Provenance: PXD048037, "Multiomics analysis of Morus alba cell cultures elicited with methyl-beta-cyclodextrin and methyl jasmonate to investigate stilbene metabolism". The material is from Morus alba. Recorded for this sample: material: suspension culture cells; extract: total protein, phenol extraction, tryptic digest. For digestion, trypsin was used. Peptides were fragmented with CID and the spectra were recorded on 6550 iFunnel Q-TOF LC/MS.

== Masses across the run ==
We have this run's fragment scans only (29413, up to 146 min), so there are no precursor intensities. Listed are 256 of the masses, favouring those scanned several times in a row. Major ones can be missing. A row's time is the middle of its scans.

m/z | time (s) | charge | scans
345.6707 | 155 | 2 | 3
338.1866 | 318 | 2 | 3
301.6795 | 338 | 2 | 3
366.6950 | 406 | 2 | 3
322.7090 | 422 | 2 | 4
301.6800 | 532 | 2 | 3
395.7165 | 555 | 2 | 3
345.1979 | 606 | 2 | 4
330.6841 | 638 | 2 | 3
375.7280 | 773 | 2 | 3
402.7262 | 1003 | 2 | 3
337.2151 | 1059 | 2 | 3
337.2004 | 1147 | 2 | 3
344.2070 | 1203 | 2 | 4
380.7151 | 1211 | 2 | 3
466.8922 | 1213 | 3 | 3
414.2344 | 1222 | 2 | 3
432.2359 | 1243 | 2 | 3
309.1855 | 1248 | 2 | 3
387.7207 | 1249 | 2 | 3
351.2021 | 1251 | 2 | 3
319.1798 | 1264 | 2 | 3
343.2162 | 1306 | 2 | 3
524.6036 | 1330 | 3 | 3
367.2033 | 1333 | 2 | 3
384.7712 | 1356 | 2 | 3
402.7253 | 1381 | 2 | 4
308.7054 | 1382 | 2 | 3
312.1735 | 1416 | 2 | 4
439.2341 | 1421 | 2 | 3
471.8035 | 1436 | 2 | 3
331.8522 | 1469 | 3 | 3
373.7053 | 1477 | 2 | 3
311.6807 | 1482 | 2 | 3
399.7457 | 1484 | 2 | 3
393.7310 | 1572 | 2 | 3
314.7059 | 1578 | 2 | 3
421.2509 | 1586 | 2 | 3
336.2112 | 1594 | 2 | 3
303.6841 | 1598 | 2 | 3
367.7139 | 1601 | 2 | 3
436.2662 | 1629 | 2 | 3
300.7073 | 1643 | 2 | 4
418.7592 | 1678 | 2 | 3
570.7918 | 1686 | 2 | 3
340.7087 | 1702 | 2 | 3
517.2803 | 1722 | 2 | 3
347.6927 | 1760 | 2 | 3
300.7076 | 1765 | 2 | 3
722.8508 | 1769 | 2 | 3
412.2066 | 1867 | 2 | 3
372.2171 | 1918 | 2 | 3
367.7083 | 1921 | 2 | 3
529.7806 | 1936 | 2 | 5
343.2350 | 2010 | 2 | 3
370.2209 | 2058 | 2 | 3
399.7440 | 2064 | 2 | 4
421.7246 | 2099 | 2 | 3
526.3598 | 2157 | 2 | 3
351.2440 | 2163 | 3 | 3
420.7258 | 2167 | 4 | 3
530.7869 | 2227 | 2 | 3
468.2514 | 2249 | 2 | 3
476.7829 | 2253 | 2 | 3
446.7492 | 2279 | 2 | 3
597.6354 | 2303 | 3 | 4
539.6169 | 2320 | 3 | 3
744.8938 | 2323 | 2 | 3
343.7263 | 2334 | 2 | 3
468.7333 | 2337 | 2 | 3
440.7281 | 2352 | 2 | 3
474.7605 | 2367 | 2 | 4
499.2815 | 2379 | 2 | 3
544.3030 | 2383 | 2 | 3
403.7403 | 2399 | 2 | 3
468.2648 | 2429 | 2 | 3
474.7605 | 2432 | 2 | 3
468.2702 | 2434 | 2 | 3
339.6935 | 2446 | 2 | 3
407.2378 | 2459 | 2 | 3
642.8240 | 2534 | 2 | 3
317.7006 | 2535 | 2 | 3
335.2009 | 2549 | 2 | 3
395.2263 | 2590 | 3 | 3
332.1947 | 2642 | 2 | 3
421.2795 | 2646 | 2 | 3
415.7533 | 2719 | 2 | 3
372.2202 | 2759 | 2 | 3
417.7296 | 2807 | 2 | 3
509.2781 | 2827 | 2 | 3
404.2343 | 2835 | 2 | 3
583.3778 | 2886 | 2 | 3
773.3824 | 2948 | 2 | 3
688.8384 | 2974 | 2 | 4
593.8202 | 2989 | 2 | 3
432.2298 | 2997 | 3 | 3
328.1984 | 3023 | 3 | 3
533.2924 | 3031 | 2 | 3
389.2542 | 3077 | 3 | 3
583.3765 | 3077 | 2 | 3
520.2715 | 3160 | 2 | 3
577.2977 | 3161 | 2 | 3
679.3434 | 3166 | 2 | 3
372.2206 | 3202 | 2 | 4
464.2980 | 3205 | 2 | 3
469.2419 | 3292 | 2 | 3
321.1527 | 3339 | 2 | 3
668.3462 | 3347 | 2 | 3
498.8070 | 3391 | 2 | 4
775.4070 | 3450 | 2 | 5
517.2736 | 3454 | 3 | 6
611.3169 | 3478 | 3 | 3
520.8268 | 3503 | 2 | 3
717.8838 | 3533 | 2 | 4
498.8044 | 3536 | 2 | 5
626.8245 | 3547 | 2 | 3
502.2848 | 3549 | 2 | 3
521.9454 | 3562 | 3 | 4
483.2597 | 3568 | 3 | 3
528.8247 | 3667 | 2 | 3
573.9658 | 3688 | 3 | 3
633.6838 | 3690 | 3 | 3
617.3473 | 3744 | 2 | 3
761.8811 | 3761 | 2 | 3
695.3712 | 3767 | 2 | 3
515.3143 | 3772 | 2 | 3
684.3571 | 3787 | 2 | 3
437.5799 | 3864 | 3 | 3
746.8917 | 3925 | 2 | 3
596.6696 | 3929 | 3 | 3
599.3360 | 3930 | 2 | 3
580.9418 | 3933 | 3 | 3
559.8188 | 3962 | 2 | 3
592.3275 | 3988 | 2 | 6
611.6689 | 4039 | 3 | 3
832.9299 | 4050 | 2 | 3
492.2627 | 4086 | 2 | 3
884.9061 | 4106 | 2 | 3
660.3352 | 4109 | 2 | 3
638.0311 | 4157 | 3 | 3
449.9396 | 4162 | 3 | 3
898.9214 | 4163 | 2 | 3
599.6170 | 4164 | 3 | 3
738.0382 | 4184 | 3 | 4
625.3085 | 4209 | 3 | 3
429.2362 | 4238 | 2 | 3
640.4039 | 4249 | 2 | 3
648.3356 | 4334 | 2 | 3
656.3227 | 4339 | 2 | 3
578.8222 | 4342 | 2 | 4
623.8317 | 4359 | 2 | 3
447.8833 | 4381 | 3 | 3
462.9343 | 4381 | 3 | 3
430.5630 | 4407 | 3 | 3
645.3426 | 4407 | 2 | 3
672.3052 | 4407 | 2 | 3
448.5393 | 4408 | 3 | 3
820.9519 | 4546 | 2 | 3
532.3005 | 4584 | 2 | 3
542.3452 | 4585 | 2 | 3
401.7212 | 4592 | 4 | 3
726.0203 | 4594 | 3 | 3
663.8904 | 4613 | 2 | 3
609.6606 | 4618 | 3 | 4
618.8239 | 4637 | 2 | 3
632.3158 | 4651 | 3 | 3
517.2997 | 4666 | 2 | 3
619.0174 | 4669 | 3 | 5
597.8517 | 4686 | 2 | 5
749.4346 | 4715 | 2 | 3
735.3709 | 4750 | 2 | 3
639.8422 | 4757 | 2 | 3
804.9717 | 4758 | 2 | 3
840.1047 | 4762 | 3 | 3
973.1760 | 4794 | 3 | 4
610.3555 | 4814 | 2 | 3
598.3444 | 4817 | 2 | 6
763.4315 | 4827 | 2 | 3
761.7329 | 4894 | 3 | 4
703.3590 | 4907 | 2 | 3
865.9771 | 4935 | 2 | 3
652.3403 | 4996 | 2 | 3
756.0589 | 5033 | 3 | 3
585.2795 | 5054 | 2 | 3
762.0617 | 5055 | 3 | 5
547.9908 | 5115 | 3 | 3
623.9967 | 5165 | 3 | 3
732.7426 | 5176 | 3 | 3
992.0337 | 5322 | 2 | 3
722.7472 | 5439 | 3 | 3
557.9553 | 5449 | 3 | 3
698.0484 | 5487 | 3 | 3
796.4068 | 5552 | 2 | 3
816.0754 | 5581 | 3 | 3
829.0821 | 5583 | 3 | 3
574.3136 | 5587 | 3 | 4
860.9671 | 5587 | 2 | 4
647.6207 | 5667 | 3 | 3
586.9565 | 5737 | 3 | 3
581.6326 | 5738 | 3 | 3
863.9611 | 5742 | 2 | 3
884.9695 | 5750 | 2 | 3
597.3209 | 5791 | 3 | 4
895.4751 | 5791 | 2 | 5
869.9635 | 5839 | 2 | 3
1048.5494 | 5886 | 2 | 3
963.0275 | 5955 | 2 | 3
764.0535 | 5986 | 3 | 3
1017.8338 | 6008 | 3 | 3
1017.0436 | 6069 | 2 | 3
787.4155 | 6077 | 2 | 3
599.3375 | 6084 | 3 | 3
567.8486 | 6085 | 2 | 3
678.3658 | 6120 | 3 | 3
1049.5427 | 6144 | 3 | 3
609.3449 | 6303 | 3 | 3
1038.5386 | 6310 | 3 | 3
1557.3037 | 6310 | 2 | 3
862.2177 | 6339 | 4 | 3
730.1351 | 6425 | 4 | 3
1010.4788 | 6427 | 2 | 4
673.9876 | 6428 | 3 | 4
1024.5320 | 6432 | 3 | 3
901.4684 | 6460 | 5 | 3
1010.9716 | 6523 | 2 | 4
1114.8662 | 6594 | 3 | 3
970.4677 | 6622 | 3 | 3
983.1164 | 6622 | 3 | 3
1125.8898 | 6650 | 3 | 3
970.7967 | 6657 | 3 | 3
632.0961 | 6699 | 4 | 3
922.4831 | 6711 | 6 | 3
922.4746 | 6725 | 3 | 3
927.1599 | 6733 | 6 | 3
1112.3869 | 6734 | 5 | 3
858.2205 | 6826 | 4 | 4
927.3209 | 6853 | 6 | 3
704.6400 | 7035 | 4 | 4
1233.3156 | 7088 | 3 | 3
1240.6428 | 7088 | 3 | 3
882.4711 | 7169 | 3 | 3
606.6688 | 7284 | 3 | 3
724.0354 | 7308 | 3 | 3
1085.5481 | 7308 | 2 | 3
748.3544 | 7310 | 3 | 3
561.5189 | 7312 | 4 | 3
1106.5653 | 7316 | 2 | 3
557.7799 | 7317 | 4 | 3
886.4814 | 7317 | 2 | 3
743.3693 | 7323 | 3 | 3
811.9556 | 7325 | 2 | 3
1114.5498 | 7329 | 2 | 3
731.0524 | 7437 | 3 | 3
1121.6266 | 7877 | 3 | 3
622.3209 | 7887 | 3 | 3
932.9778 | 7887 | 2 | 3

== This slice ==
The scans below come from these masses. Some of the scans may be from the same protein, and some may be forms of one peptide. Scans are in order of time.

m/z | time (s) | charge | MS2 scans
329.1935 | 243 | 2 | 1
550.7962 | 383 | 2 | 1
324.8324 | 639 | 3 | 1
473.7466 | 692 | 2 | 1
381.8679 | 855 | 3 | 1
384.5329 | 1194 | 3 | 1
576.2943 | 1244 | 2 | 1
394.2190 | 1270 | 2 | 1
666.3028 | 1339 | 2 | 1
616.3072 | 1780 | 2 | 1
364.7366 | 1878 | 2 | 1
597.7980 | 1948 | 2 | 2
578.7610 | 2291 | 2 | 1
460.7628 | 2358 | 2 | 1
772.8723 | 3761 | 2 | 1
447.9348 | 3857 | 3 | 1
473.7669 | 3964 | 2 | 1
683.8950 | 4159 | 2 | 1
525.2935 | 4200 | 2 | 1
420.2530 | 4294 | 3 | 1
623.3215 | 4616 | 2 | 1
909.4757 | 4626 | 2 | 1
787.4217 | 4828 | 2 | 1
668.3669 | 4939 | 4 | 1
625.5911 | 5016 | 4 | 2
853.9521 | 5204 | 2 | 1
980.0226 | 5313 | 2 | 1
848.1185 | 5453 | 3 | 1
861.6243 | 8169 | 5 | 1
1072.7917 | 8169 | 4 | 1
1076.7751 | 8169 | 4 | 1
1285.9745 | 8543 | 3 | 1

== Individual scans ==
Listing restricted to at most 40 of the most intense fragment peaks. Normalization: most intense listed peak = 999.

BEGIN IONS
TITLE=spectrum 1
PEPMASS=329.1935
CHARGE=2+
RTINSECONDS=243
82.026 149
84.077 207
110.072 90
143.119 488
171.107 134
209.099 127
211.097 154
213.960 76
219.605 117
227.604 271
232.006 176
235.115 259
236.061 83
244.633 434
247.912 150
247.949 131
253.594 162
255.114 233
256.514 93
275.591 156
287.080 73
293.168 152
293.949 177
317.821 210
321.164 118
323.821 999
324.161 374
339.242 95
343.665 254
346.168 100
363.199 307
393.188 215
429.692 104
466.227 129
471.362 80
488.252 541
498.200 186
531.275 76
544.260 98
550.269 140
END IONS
Ion assignments: no ion series assigned
Best hit: not identified

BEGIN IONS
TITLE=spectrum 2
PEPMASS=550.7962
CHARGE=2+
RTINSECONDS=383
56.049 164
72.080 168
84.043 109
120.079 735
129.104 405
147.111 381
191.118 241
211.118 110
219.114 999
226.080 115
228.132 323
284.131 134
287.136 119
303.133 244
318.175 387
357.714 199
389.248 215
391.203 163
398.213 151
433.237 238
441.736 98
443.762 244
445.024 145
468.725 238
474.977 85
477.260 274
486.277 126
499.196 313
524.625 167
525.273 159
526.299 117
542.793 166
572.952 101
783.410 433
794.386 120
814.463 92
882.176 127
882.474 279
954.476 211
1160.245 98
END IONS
Ion assignments:
147.111,y1
389.248,y3
526.299,y4
783.410,y6
882.474,y7
441.736,y7++
477.260,y8++
219.114,b2
318.175,b3
954.476,b8
433.237,y7-NH3++
191.118,a2
228.132,internal VQ
72.080,imm. V
84.043,imm. E-H2O
120.079,imm. F
Best hit: FAVQEHNKK
How sure: 99%
Other candidates: none close

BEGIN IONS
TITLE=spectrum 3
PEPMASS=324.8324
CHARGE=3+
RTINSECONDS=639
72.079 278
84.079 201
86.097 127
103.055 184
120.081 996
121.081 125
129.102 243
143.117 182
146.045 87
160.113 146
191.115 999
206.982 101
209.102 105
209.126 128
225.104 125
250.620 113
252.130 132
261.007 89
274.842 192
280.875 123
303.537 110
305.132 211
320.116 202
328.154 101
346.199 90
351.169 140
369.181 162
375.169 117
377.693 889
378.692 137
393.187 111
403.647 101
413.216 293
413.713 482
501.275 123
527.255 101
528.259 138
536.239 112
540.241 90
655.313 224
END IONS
Against scan 2, this peptide measures about 128.10 Da lighter. Shifted by that mass, divided by the ion's charge: that scan's y6 to 655.313 (y5 here), y7++ to 377.693 (y6++ here), y8++ to 413.216 (y7++ here).
Ion assignments:
527.255,y4
655.313,y5
377.693,y6++
413.216,y7++
129.102,y1-H2O
369.181,y6-NH3++
191.115,a2
72.079,imm. V
120.081,imm. F
Best hit: FAVQEHNK
How sure: 90%
Other candidates: none close

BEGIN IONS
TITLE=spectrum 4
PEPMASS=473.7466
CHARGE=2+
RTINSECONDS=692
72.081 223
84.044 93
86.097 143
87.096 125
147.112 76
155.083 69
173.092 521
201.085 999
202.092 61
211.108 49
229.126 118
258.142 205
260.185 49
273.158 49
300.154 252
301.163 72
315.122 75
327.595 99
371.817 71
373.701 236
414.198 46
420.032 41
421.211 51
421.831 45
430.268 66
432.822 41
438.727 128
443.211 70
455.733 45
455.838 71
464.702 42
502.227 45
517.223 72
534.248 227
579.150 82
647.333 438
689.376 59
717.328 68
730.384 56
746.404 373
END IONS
Ion assignments:
147.112,y1
534.248,y5
647.333,y6
746.404,y7
373.701,y7++
201.085,b2
300.154,b3
517.223,y5-NH3
173.092,a2
72.081,imm. V
84.044,imm. E-H2O
86.097,imm. L/I
Best hit: AEVIDNSAK
How sure: 98%
Other candidates: none close

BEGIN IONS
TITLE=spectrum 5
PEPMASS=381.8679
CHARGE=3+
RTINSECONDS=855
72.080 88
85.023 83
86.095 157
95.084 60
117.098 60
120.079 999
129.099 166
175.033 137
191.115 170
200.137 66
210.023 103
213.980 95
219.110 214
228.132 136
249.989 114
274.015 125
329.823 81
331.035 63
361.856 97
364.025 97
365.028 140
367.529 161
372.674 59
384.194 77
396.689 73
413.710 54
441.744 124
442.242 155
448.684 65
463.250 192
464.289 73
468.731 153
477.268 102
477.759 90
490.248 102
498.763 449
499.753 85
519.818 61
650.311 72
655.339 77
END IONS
Ion assignments: no ion series assigned
Best hit: unassigned

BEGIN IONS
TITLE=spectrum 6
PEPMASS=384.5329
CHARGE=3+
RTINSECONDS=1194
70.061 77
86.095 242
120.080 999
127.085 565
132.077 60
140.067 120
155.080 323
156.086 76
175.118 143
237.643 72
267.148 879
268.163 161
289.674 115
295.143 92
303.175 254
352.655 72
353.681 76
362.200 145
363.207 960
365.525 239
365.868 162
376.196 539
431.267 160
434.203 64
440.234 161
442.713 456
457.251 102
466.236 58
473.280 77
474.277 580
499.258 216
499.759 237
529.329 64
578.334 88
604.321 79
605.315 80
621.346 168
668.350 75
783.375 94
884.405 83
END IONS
Ion assignments:
175.118,y1
303.175,y2
440.234,y3
668.350,y5
783.375,y6
884.405,y7
442.713,y7++
499.258,y8++
365.525,y9+++
155.080,b2
268.163,b3
434.203,y7-NH3++
127.085,a2
86.095,imm. L/I
156.086,b2 M+1
499.759,y8++ M+1
Best hit: GPITDEVHQR
How sure: 99%
Other candidates: none close

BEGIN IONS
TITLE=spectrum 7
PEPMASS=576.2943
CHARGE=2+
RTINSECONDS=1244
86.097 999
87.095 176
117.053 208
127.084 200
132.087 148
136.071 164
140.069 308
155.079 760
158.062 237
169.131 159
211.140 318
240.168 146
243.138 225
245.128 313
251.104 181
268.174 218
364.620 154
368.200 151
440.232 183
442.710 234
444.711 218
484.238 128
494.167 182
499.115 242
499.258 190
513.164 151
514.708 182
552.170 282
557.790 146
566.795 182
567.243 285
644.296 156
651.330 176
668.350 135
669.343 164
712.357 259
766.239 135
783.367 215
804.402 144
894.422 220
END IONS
Same neutral mass as scan 6, in a different charge state. Recurring here: scan 6's b2, y3, y5, y6, y7++ and y8++.
Ion assignments:
440.232,y3
668.350,y5
783.367,y6
442.710,y7++
499.258,y8++
155.079,b2
484.238,b5
712.357,b7
651.330,y5-NH3
127.084,a2
240.168,a3
86.097,imm. L/I
Best hit: GPITDEVHQR
How sure: 99%
Other candidates: none close

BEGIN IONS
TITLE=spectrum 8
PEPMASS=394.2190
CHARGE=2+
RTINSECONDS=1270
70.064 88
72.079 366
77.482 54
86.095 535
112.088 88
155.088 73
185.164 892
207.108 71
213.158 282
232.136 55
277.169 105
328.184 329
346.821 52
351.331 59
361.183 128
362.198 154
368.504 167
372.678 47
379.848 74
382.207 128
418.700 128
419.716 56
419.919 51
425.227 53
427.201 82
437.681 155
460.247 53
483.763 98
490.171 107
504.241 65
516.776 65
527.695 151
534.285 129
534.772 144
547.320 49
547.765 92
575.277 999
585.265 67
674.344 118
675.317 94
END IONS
Ion assignments:
232.136,y2
361.183,y3
460.247,y4
575.277,y5
674.344,y6
213.158,b2
328.184,b3
185.164,a2
72.079,imm. V
86.095,imm. L/I
Best hit: LVDVEGR
How sure: 98%
Other candidates: none close

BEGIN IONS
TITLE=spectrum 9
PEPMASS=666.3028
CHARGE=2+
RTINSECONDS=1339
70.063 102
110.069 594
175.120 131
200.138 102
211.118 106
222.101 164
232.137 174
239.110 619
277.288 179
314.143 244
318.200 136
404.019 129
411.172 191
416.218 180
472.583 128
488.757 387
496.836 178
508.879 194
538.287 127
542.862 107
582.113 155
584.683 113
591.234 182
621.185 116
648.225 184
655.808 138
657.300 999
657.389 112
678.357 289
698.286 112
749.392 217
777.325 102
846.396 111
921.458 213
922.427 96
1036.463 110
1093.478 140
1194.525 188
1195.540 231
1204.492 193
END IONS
Ion assignments:
175.120,y1
678.357,y6
749.392,y7
921.458,y9
1036.463,y10
1093.478,y11
1194.525,y12
239.110,b2
846.396,y8-H2O
211.118,a2
657.300,precursor-H2O++
70.063,imm. P
110.069,imm. H
Best hit: HTGDGDAAPSFTR
How sure: 99%
Other candidates: none close

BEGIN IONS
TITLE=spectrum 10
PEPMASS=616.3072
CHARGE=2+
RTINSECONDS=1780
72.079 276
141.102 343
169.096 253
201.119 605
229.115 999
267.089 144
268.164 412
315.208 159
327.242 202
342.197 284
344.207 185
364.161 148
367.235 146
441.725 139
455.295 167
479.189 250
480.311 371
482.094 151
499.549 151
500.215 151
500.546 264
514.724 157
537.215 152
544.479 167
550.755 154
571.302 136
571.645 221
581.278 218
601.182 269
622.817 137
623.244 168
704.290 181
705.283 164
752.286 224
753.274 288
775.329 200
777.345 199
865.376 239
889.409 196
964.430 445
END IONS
Ion assignments:
364.161,y3
479.189,y4
623.244,y6
752.286,y7
865.376,y8
964.430,y9
169.096,b2
268.164,b3
367.235,b4
480.311,b5
141.102,a2
72.079,imm. V
Best hit: APVVLESGN[+0.9840]GC[+57.0215]K
How sure: 98%
Other candidates: none close

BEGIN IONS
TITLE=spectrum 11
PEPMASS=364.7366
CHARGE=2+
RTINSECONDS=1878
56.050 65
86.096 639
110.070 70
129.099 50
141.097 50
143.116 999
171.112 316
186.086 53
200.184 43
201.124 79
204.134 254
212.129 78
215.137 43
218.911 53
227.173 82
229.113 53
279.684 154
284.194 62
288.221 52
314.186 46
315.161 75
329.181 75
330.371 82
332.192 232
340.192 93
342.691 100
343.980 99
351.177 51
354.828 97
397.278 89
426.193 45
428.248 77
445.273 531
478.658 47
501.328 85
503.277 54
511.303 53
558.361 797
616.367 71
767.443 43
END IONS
Ion assignments:
204.134,y2
332.192,y3
445.273,y4
558.361,y5
279.684,y5++
171.112,b2
284.194,b3
397.278,b4
315.161,y3-NH3
428.248,y4-NH3
143.116,a2
186.086,internal QG
227.173,internal LI
86.096,imm. L/I
Best hit: GLIIQGK
How sure: 85%
Other candidates: none close

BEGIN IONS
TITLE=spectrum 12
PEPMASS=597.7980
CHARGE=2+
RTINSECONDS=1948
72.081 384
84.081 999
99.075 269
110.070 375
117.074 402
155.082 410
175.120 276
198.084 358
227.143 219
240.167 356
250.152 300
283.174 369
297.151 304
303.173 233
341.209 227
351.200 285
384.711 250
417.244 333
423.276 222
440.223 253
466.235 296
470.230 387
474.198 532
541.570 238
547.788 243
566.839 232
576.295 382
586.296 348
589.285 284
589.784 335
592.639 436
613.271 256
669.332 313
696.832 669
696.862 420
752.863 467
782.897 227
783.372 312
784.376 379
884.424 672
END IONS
Compared with scan 6, the neutral mass is about 43.00 Da heavier. The peaks in common include that scan's y1, y2, y6 and y7. Moved by the same mass: scan 6's b2 to 198.084.
Ion assignments:
175.120,y1
303.173,y2
783.372,y6
884.424,y7
547.788,y9++
198.084,b2
283.174,a3
589.285,precursor-NH3++
72.081,imm. V
110.070,imm. H
589.784,precursor-NH3++ M+1
Best hit: [+43.0058]-GPITDEVHQR
How sure: 70%
Other candidates: none close

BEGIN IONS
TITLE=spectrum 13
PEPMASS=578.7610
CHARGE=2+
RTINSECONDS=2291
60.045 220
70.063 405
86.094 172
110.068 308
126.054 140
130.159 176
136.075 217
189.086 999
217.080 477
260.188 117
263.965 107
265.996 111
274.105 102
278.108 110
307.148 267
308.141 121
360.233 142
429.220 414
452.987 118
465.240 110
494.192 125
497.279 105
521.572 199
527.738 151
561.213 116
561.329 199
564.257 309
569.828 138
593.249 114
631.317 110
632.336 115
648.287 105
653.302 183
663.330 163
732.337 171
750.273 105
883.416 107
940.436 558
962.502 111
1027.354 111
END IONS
Ion assignments:
307.148,y2
564.257,y4
663.330,y5
883.416,y7
940.436,y8
217.080,b2
274.105,b3
494.192,b5
593.249,b6
60.045,a1
189.086,a2
136.075,imm. Y
Best hit: SEGGYVWAC[+57.0215]K
How sure: 99%
Other candidates: none close

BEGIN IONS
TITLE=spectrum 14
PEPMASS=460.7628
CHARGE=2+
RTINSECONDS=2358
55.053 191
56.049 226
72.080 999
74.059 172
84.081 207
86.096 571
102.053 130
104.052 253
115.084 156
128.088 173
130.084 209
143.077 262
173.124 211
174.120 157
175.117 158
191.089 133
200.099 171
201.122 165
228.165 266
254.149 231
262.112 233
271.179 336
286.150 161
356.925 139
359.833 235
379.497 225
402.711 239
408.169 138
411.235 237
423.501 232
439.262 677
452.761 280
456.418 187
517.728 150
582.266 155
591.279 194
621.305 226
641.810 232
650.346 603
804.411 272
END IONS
Ion assignments: no ion series assigned
Best hit: no reliable match

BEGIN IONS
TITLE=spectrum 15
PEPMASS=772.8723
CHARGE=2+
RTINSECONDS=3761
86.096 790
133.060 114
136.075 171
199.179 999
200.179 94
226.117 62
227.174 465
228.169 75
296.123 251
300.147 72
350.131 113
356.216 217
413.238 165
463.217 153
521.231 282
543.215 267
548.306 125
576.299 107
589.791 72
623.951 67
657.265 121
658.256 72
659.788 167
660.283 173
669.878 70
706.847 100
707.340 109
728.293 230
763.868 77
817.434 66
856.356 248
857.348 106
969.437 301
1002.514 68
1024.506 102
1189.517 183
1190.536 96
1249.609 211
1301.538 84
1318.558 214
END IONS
Ion assignments:
969.437,y8
1189.517,y10
1318.558,y11
659.788,y11++
227.174,b2
356.216,b3
413.238,b4
576.299,b5
1301.538,y11-NH3
199.179,a2
548.306,a5
763.868,precursor-H2O++
350.131,internal EGY
463.217,internal IEGY
86.096,imm. L/I
136.075,imm. Y
Best hit: LIEGYEKMSPAER, carrying a sodium ion in place of a proton (+21.982 Da) at an undetermined site
How sure: 40%
Other candidates: none close

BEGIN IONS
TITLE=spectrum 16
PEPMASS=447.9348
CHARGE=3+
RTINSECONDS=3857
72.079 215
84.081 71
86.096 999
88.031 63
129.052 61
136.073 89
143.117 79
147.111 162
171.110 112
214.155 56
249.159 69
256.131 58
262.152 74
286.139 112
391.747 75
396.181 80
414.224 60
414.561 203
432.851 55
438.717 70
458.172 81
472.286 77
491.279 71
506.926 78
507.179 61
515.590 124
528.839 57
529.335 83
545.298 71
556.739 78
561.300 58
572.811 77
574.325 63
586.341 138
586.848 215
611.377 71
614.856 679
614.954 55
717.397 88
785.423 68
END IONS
Ion assignments:
147.111,y1
561.300,y5
717.397,y6
472.286,y8++
528.839,y9++
586.341,y10++
614.856,y11++
171.110,b2
286.139,b3
143.117,a2
72.079,imm. V
84.081,imm. K-NH3
86.096,imm. L/I
Best hit: LGDILLRPSMVK
How sure: 99%
Other candidates: none close

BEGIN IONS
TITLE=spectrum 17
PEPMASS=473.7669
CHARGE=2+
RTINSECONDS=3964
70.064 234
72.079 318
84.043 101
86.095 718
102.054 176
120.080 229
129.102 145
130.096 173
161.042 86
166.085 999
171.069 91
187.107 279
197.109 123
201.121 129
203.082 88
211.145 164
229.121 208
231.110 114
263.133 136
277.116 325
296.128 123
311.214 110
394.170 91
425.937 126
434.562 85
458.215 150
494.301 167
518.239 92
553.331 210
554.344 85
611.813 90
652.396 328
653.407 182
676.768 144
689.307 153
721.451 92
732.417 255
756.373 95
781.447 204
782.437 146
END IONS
Ion assignments:
166.085,y1
732.417,y6
553.331,b5
652.396,b6
781.447,b7
277.116,y2-H2O
187.107,a2
70.064,imm. P
72.079,imm. V
84.043,imm. E-H2O
86.095,imm. L/I
102.054,imm. E
120.080,imm. F
Best hit: DVKPIVEF
How sure: 95%
Other candidates: none close

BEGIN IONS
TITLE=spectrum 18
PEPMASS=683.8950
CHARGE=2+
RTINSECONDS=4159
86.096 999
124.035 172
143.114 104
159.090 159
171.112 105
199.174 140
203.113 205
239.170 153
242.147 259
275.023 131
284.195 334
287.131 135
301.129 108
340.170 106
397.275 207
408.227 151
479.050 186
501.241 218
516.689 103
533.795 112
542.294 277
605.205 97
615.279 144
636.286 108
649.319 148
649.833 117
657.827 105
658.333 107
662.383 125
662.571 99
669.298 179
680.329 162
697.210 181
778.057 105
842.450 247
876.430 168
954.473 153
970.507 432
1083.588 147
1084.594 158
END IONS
Against scan 11, the neutral mass is about 638.32 Da heavier. Recurring here: that scan's b2, b3 and b4. Shifted by that mass: scan 11's y2 to 842.450 (y6 here), y3 to 970.507 (y7 here), y4 to 1083.588 (y8 here).
Ion assignments:
501.241,y3
842.450,y6
970.507,y7
1083.588,y8
542.294,y8++
171.112,b2
284.195,b3
397.275,b4
242.147,internal IQ
86.096,imm. L/I
1084.594,y8 M+1
Best hit: GLIIQGK[+43.0058]LYYR
How sure: 85%
Other candidates: none close

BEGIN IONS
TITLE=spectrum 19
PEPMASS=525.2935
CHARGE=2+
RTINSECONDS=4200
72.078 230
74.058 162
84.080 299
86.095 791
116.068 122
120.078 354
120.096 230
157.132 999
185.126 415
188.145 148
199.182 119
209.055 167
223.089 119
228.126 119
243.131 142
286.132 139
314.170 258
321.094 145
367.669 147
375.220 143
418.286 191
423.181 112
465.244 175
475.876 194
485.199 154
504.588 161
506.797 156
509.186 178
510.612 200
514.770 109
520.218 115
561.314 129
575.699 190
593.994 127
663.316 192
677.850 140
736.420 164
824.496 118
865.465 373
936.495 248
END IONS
Ion assignments:
736.420,y6
865.465,y7
936.495,y8
185.126,b2
314.170,b3
157.132,a2
243.131,internal EI
84.080,imm. K-NH3
86.095,imm. L/I
120.078,imm. F
Best hit: LAEIESFLK
How sure: 90%
Other candidates: none close

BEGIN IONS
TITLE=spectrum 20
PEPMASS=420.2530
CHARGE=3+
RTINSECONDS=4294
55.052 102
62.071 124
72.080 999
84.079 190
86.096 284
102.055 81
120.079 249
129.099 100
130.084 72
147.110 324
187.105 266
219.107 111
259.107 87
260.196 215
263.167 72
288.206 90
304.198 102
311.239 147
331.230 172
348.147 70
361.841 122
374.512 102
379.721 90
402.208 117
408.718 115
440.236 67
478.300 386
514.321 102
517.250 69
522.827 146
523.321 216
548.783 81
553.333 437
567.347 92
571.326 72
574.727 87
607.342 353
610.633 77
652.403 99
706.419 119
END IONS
Against scan 17, the neutral mass is about 312.22 Da heavier. Shared peaks include scan 17's b5 and b6. Shifted by that mass: scan 17's y1 to 478.300 (y4 here).
Ion assignments:
260.196,y2
331.230,y3
478.300,y4
607.342,y5
706.419,y6
522.827,y9++
553.333,b5
652.403,b6
130.084,y1-NH3
514.321,y9-NH3++
187.105,a2
72.080,imm. V
86.096,imm. L/I
102.055,imm. E
120.079,imm. F
Best hit: DVKPIVEFALK
How sure: 99%
Other candidates: none close

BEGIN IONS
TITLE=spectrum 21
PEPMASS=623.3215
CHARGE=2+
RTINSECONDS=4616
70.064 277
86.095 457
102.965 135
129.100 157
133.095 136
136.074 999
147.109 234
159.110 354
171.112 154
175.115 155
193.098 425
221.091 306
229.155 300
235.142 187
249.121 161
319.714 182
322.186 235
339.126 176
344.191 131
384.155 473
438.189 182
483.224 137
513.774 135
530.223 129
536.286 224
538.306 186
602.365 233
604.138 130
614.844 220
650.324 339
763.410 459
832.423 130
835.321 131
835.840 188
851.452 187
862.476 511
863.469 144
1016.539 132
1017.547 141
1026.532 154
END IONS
Ion assignments:
322.186,y2
536.286,y4
650.324,y5
763.410,y6
862.476,y7
221.091,b2
384.155,b3
483.224,b4
193.098,a2
86.095,imm. L/I
136.074,imm. Y
Best hit: GYYVLNDVFR
How sure: 99%
Other candidates: none close

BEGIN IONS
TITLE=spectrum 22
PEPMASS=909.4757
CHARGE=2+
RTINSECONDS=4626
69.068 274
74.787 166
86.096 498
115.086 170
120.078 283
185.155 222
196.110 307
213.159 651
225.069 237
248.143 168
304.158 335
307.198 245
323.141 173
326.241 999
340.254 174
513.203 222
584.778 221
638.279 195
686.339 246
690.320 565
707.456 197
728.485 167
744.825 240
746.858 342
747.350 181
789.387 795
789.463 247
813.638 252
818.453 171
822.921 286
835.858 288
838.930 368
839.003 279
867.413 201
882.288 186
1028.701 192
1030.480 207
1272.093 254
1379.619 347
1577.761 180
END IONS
Ion assignments:
304.158,y2
867.413,y7
1030.480,y8
1379.619,y11
690.320,y11++
746.858,y12++
213.159,b2
326.241,b3
86.096,imm. L/I
120.078,imm. F
Best hit: IVIIPDHYIFTSDER
How sure: 90%
Other candidates: none close

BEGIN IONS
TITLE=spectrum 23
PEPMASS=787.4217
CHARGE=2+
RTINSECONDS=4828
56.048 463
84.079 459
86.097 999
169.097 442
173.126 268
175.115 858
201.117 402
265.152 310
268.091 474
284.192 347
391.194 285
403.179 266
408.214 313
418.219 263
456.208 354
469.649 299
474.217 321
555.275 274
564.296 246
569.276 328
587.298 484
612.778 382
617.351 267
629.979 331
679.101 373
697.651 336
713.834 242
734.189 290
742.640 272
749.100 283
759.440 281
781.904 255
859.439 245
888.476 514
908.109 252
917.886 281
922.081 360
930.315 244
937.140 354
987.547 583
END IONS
Ion assignments: no ion series assigned
Best hit: unassigned

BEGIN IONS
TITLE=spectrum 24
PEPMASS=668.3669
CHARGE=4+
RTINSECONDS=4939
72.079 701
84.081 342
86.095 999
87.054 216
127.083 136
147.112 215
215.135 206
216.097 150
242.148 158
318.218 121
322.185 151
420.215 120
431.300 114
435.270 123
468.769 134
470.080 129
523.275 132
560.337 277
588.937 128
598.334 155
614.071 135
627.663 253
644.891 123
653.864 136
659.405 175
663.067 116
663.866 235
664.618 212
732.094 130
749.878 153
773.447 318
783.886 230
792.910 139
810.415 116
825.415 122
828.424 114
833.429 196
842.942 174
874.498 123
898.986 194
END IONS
Ion assignments:
147.112,y1
318.218,y2
431.300,y3
560.337,y4
659.405,y5
773.447,y6
874.498,y7
322.185,b3
435.270,b4
598.334,b5
792.910,b14++
898.986,b16++
783.886,b14-H2O++
833.429,b15-H2O++
663.866,precursor-H2O++++
216.097,internal TN
72.079,imm. V
84.081,imm. K-NH3
86.095,imm. L/I
87.054,imm. N
Best hit: LAHLYEIGEDKDLSVLTNVELK[+43.0058]K
How sure: 85%
Other candidates: none close

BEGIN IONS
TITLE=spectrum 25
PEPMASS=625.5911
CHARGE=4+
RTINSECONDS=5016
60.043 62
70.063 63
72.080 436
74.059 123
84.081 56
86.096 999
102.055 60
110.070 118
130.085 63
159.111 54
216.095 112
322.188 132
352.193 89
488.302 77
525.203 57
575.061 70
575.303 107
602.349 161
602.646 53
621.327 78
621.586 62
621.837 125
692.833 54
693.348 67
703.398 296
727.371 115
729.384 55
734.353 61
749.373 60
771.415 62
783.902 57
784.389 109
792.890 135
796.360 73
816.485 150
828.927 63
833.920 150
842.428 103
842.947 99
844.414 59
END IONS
Against scan 24, this peptide measures about 171.10 Da lighter. Recurring here: that scan's b3. Moved by the same mass: scan 24's y5 to 488.302 (y4 here), y6 to 602.349 (y5 here), y7 to 703.398 (y6 here).
Ion assignments:
74.059,y1++
488.302,y4
602.349,y5
703.398,y6
352.193,y6++
816.485,y7
322.188,b3
727.371,b6
692.833,b12++
749.373,b13++
792.890,b14++
842.428,b15++
130.085,y1-NH3
783.902,b14-H2O++
784.389,b14-NH3++
833.920,b15-NH3++
621.327,precursor-NH3++++
216.095,internal TN
60.043,imm. S
72.080,imm. V
84.081,imm. K-NH3
86.096,imm. L/I
102.055,imm. E
110.070,imm. H
Best hit: LAHLYEIGEDKDLSVLTNVELK
How sure: 90%
Other candidates: none close

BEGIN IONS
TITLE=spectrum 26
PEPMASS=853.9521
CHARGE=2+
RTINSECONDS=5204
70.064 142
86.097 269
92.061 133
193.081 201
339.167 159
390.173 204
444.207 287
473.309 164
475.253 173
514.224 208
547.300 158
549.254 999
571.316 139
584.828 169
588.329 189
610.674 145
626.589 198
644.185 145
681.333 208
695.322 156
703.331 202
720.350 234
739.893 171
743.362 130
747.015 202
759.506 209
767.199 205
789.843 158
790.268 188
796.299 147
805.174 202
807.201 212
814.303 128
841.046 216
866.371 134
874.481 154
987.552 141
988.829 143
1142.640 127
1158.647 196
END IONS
Ion assignments: no ion series assigned
Best hit: no confident match

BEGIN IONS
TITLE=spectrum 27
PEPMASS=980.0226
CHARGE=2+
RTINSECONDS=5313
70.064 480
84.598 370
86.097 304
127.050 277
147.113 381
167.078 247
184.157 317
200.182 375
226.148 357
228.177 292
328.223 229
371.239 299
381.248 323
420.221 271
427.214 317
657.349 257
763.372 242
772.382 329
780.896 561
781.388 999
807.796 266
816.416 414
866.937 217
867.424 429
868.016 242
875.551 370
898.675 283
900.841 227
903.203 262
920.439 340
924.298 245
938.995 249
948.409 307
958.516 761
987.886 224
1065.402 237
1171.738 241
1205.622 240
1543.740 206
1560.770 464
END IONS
Ion assignments:
1560.770,y14
780.896,y14++
816.416,y15++
866.937,y16++
328.223,b3
772.382,y14-NH3++
381.248,b4-H2O
70.064,imm. P
86.097,imm. L/I
Best hit: LITAPSAKTLGEWAGLC[+57.0215]K[+43.0058]
How sure: 30%
Other candidates: none close

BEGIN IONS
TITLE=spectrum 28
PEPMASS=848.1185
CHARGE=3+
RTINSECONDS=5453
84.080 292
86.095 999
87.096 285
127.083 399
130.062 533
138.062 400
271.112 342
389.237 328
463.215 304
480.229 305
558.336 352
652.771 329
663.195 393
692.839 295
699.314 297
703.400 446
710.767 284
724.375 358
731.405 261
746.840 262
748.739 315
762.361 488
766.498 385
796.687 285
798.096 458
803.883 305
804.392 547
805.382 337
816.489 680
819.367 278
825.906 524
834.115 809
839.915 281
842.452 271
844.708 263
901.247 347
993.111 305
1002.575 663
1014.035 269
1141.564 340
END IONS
Ion assignments:
389.237,y3
703.400,y6
816.489,y7
1002.575,y9
558.336,y10++
1141.564,b10
762.361,b13-NH3++
805.382,b14-H2O++
842.452,precursor-NH3+++
84.080,imm. K-NH3
86.095,imm. L/I
Best hit: LAHLYEIGEDK[+43.0058]DLSVLTNVELK
How sure: 40%
Other candidates: none close

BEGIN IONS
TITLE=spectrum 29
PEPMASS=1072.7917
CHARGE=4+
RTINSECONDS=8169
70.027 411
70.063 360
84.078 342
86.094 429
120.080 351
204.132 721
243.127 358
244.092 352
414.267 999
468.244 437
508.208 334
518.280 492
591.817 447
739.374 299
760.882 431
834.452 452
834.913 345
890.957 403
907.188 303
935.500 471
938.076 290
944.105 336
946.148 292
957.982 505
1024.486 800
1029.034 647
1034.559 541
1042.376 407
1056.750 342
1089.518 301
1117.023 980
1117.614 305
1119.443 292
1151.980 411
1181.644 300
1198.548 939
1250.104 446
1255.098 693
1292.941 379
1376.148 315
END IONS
Ion assignments:
204.132,y2
414.267,y4
834.452,y7
1117.023,y21++
1198.548,y22++
1255.098,y23++
1376.148,y25++
739.374,b7
935.500,b9
468.244,b9++
1034.559,b10
1181.644,b11
760.882,b14-NH3++
244.092,internal EN
70.063,imm. P
86.094,imm. L/I
120.080,imm. F
Best hit: AAIRDPDPVVFLENELLYGESFPVSAEALDSSFC[+57.0215]LPIGK, carrying a sodium ion in place of a proton (+21.982 Da) at an undetermined site
How sure: 40%
Other candidates: none close

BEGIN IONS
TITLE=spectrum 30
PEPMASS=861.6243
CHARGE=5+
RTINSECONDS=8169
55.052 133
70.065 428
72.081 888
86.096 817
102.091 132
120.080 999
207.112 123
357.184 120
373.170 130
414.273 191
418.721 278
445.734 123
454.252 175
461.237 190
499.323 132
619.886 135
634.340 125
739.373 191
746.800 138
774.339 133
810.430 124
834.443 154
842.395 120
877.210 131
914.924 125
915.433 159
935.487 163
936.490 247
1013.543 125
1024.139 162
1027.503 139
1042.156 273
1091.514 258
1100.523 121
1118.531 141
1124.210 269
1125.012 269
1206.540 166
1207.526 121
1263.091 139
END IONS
Ion assignments:
414.273,y4
834.443,y7
914.924,y17++
1125.012,y21++
1206.540,y22++
1263.091,y23++
739.373,b7
418.721,b8++
935.487,b9
70.065,imm. P
72.081,imm. V
86.096,imm. L/I
120.080,imm. F
915.433,y17++ M+1
Best hit: AAIRDPDPVVFLENELLYGESFPVSAEALDSSFC[+57.0215]LPIGK + a potassium ion in place of a proton (+37.956 Da) (site open)
How sure: 40%
Other candidates: none close

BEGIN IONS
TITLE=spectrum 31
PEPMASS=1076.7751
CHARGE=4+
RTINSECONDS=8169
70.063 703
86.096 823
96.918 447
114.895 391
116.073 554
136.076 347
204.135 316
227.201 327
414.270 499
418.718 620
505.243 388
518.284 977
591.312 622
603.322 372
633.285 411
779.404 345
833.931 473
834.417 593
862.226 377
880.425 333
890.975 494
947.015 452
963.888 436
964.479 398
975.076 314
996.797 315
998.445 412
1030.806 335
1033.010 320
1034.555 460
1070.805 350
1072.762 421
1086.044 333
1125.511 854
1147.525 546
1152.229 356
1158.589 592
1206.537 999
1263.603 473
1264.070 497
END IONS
Ion assignments:
204.135,y2
414.270,y4
1206.537,y22++
418.718,b8++
1034.555,b10
591.312,b11++
833.931,b15++
947.015,b17++
70.063,imm. P
86.096,imm. L/I
136.076,imm. Y
Best hit: AAIRDPDPVVFLENELLYGESFPVSAEALDSSFC[+57.0215]LPIGK and a calcium ion in place of two protons (+37.947 Da), position not fixed by the fragments
How sure: 40%
Other candidates: none close

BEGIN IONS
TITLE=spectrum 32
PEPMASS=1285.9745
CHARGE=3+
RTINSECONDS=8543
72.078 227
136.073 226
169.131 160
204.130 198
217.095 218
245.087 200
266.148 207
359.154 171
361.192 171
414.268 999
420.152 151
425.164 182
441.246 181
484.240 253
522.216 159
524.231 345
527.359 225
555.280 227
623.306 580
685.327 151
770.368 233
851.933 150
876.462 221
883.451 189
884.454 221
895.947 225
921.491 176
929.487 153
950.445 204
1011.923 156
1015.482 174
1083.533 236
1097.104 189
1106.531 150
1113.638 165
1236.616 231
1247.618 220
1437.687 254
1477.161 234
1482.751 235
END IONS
Ion assignments:
414.268,y4
1236.616,y11
895.947,y17++
425.164,b4
524.231,b5
623.306,b6
770.368,b7
883.451,b8
359.154,internal SAEA
484.240,internal PVSAE
72.078,imm. V
136.073,imm. Y
884.454,b8 M+1
Best hit: DPDPVVFLENELLYGESFPVSAEALDSSFC[+57.0215]LPIGK picked at isotope +1
How sure: 60%
Other candidates: DPDPVVFLEN[+0.9840]ELLYGESFPVSAEALDSSFC[+57.0215]LPIGK (confidence 30%)

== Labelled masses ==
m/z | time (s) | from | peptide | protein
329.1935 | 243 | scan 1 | unassigned | -
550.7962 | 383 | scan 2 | FAVQEHNKK | Cysteine proteinase inhibitor (W9RNY7)
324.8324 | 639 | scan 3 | FAVQEHNK | Cysteine proteinase inhibitor (W9RNY7)
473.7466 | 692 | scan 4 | AEVIDNSAK | Cysteine proteinase inhibitor (W9RNY7)
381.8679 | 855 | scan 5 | unassigned | -
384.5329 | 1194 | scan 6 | GPITDEVHQR | Lysosomal alpha-mannosidase (W9R0K3)
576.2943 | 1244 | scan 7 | GPITDEVHQR | Lysosomal alpha-mannosidase (W9R0K3)
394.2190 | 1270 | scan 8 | LVDVEGR | acetylornithine transaminase (W9R2Z0)
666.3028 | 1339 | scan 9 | HTGDGDAAPSFTR | Cysteine proteinase inhibitor (W9RNY7)
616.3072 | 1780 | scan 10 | APVVLESGN[+0.9840]GC[+57.0215]K | acetylornithine transaminase (W9R2Z0)
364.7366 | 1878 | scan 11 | GLIIQGK | Lysosomal alpha-mannosidase (W9R0K3)
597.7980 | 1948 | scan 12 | [+43.0058]-GPITDEVHQR (uncertain) | Lysosomal alpha-mannosidase (W9R0K3), if the peptide is right
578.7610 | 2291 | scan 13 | SEGGYVWAC[+57.0215]K | Isocitrate dehydrogenase [NADP] (W9REQ0)
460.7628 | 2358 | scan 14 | unassigned | -
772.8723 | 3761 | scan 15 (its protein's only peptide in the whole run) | LIEGYEKMSPAER and a sodium ion in place of a proton (+21.982 Da), position not fixed by the fragments (only a guess) | Uncharacterized protein (W9SXQ7), if the peptide is right (rests on one peptide)
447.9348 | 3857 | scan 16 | LGDILLRPSMVK | GrpE protein homolog (W9QF93)
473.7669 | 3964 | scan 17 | DVKPIVEF | protein disulfide-isomerase (W9SCL0)
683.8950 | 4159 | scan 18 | GLIIQGK[+43.0058]LYYR | Lysosomal alpha-mannosidase (W9R0K3)
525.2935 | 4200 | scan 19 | LAEIESFLK | GrpE protein homolog (W9QF93)
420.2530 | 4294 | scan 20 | DVKPIVEFALK | protein disulfide-isomerase (W9SCL0)
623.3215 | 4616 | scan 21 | GYYVLNDVFR | Putative G3BP-like protein (W9S1W5)
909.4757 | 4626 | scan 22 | IVIIPDHYIFTSDER | 3-isopropylmalate dehydratase (W9RYX0)
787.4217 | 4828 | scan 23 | unassigned | -
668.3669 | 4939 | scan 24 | LAHLYEIGEDKDLSVLTNVELK[+43.0058]K | Lysosomal alpha-mannosidase (W9R0K3)
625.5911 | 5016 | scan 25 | LAHLYEIGEDKDLSVLTNVELK | Lysosomal alpha-mannosidase (W9R0K3)
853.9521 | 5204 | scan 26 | unassigned | -
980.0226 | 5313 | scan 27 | LITAPSAKTLGEWAGLC[+57.0215]K[+43.0058] (only a guess) | 40S ribosomal protein S12 (W9RC98), if the peptide is right
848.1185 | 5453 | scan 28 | LAHLYEIGEDK[+43.0058]DLSVLTNVELK (only a guess) | Lysosomal alpha-mannosidase (W9R0K3), if the peptide is right
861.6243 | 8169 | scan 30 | AAIRDPDPVVFLENELLYGESFPVSAEALDSSFC[+57.0215]LPIGK + a potassium ion in place of a proton (+37.956 Da) (site open) (only a guess) | Pyruvate dehydrogenase E1 component subunit beta (W9QLC8), if the peptide is right
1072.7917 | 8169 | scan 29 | AAIRDPDPVVFLENELLYGESFPVSAEALDSSFC[+57.0215]LPIGK and a sodium ion in place of a proton (+21.982 Da), position not fixed by the fragments (only a guess) | Pyruvate dehydrogenase E1 component subunit beta (W9QLC8), if the peptide is right
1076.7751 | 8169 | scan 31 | AAIRDPDPVVFLENELLYGESFPVSAEALDSSFC[+57.0215]LPIGK, carrying a calcium ion in place of two protons (+37.947 Da) at an undetermined site (only a guess) | Pyruvate dehydrogenase E1 component subunit beta (W9QLC8), if the peptide is right
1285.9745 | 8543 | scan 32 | DPDPVVFLENELLYGESFPVSAEALDSSFC[+57.0215]LPIGK picked at isotope +1 (uncertain) | Pyruvate dehydrogenase E1 component subunit beta (W9QLC8)

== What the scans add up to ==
- Scans 2, 3, 4 and 9: 4 peptides of Cysteine proteinase inhibitor (L484_024003, W9RNY7, Morus notabilis). These scans cover residues 60-68, 126-138 and 193-201 of its 239 residues.
- Scans 6, 7, 11, 18, 24 and 25: 5 peptides of Lysosomal alpha-mannosidase (L484_008686, W9R0K3, Morus notabilis). These scans cover residues 560-569, 718-728 and 800-822 of its 901 residues. Scans 12 and 28 may belong here too.
- Scans 8 and 10: 2 peptides of acetylornithine transaminase (L484_016256, W9R2Z0, Morus notabilis). These scans cover residues 81-99 of its 448 residues.
- Scans 16 and 19: 2 peptides of GrpE protein homolog (L484_004151, W9QF93, Morus notabilis). These scans cover residues 314-322 and 467-478 of its 517 residues.
- Scans 17 and 20: 2 peptides of protein disulfide-isomerase (L484_009835, W9SCL0, Morus notabilis). These scans cover residues 125-135 of its 439 residues.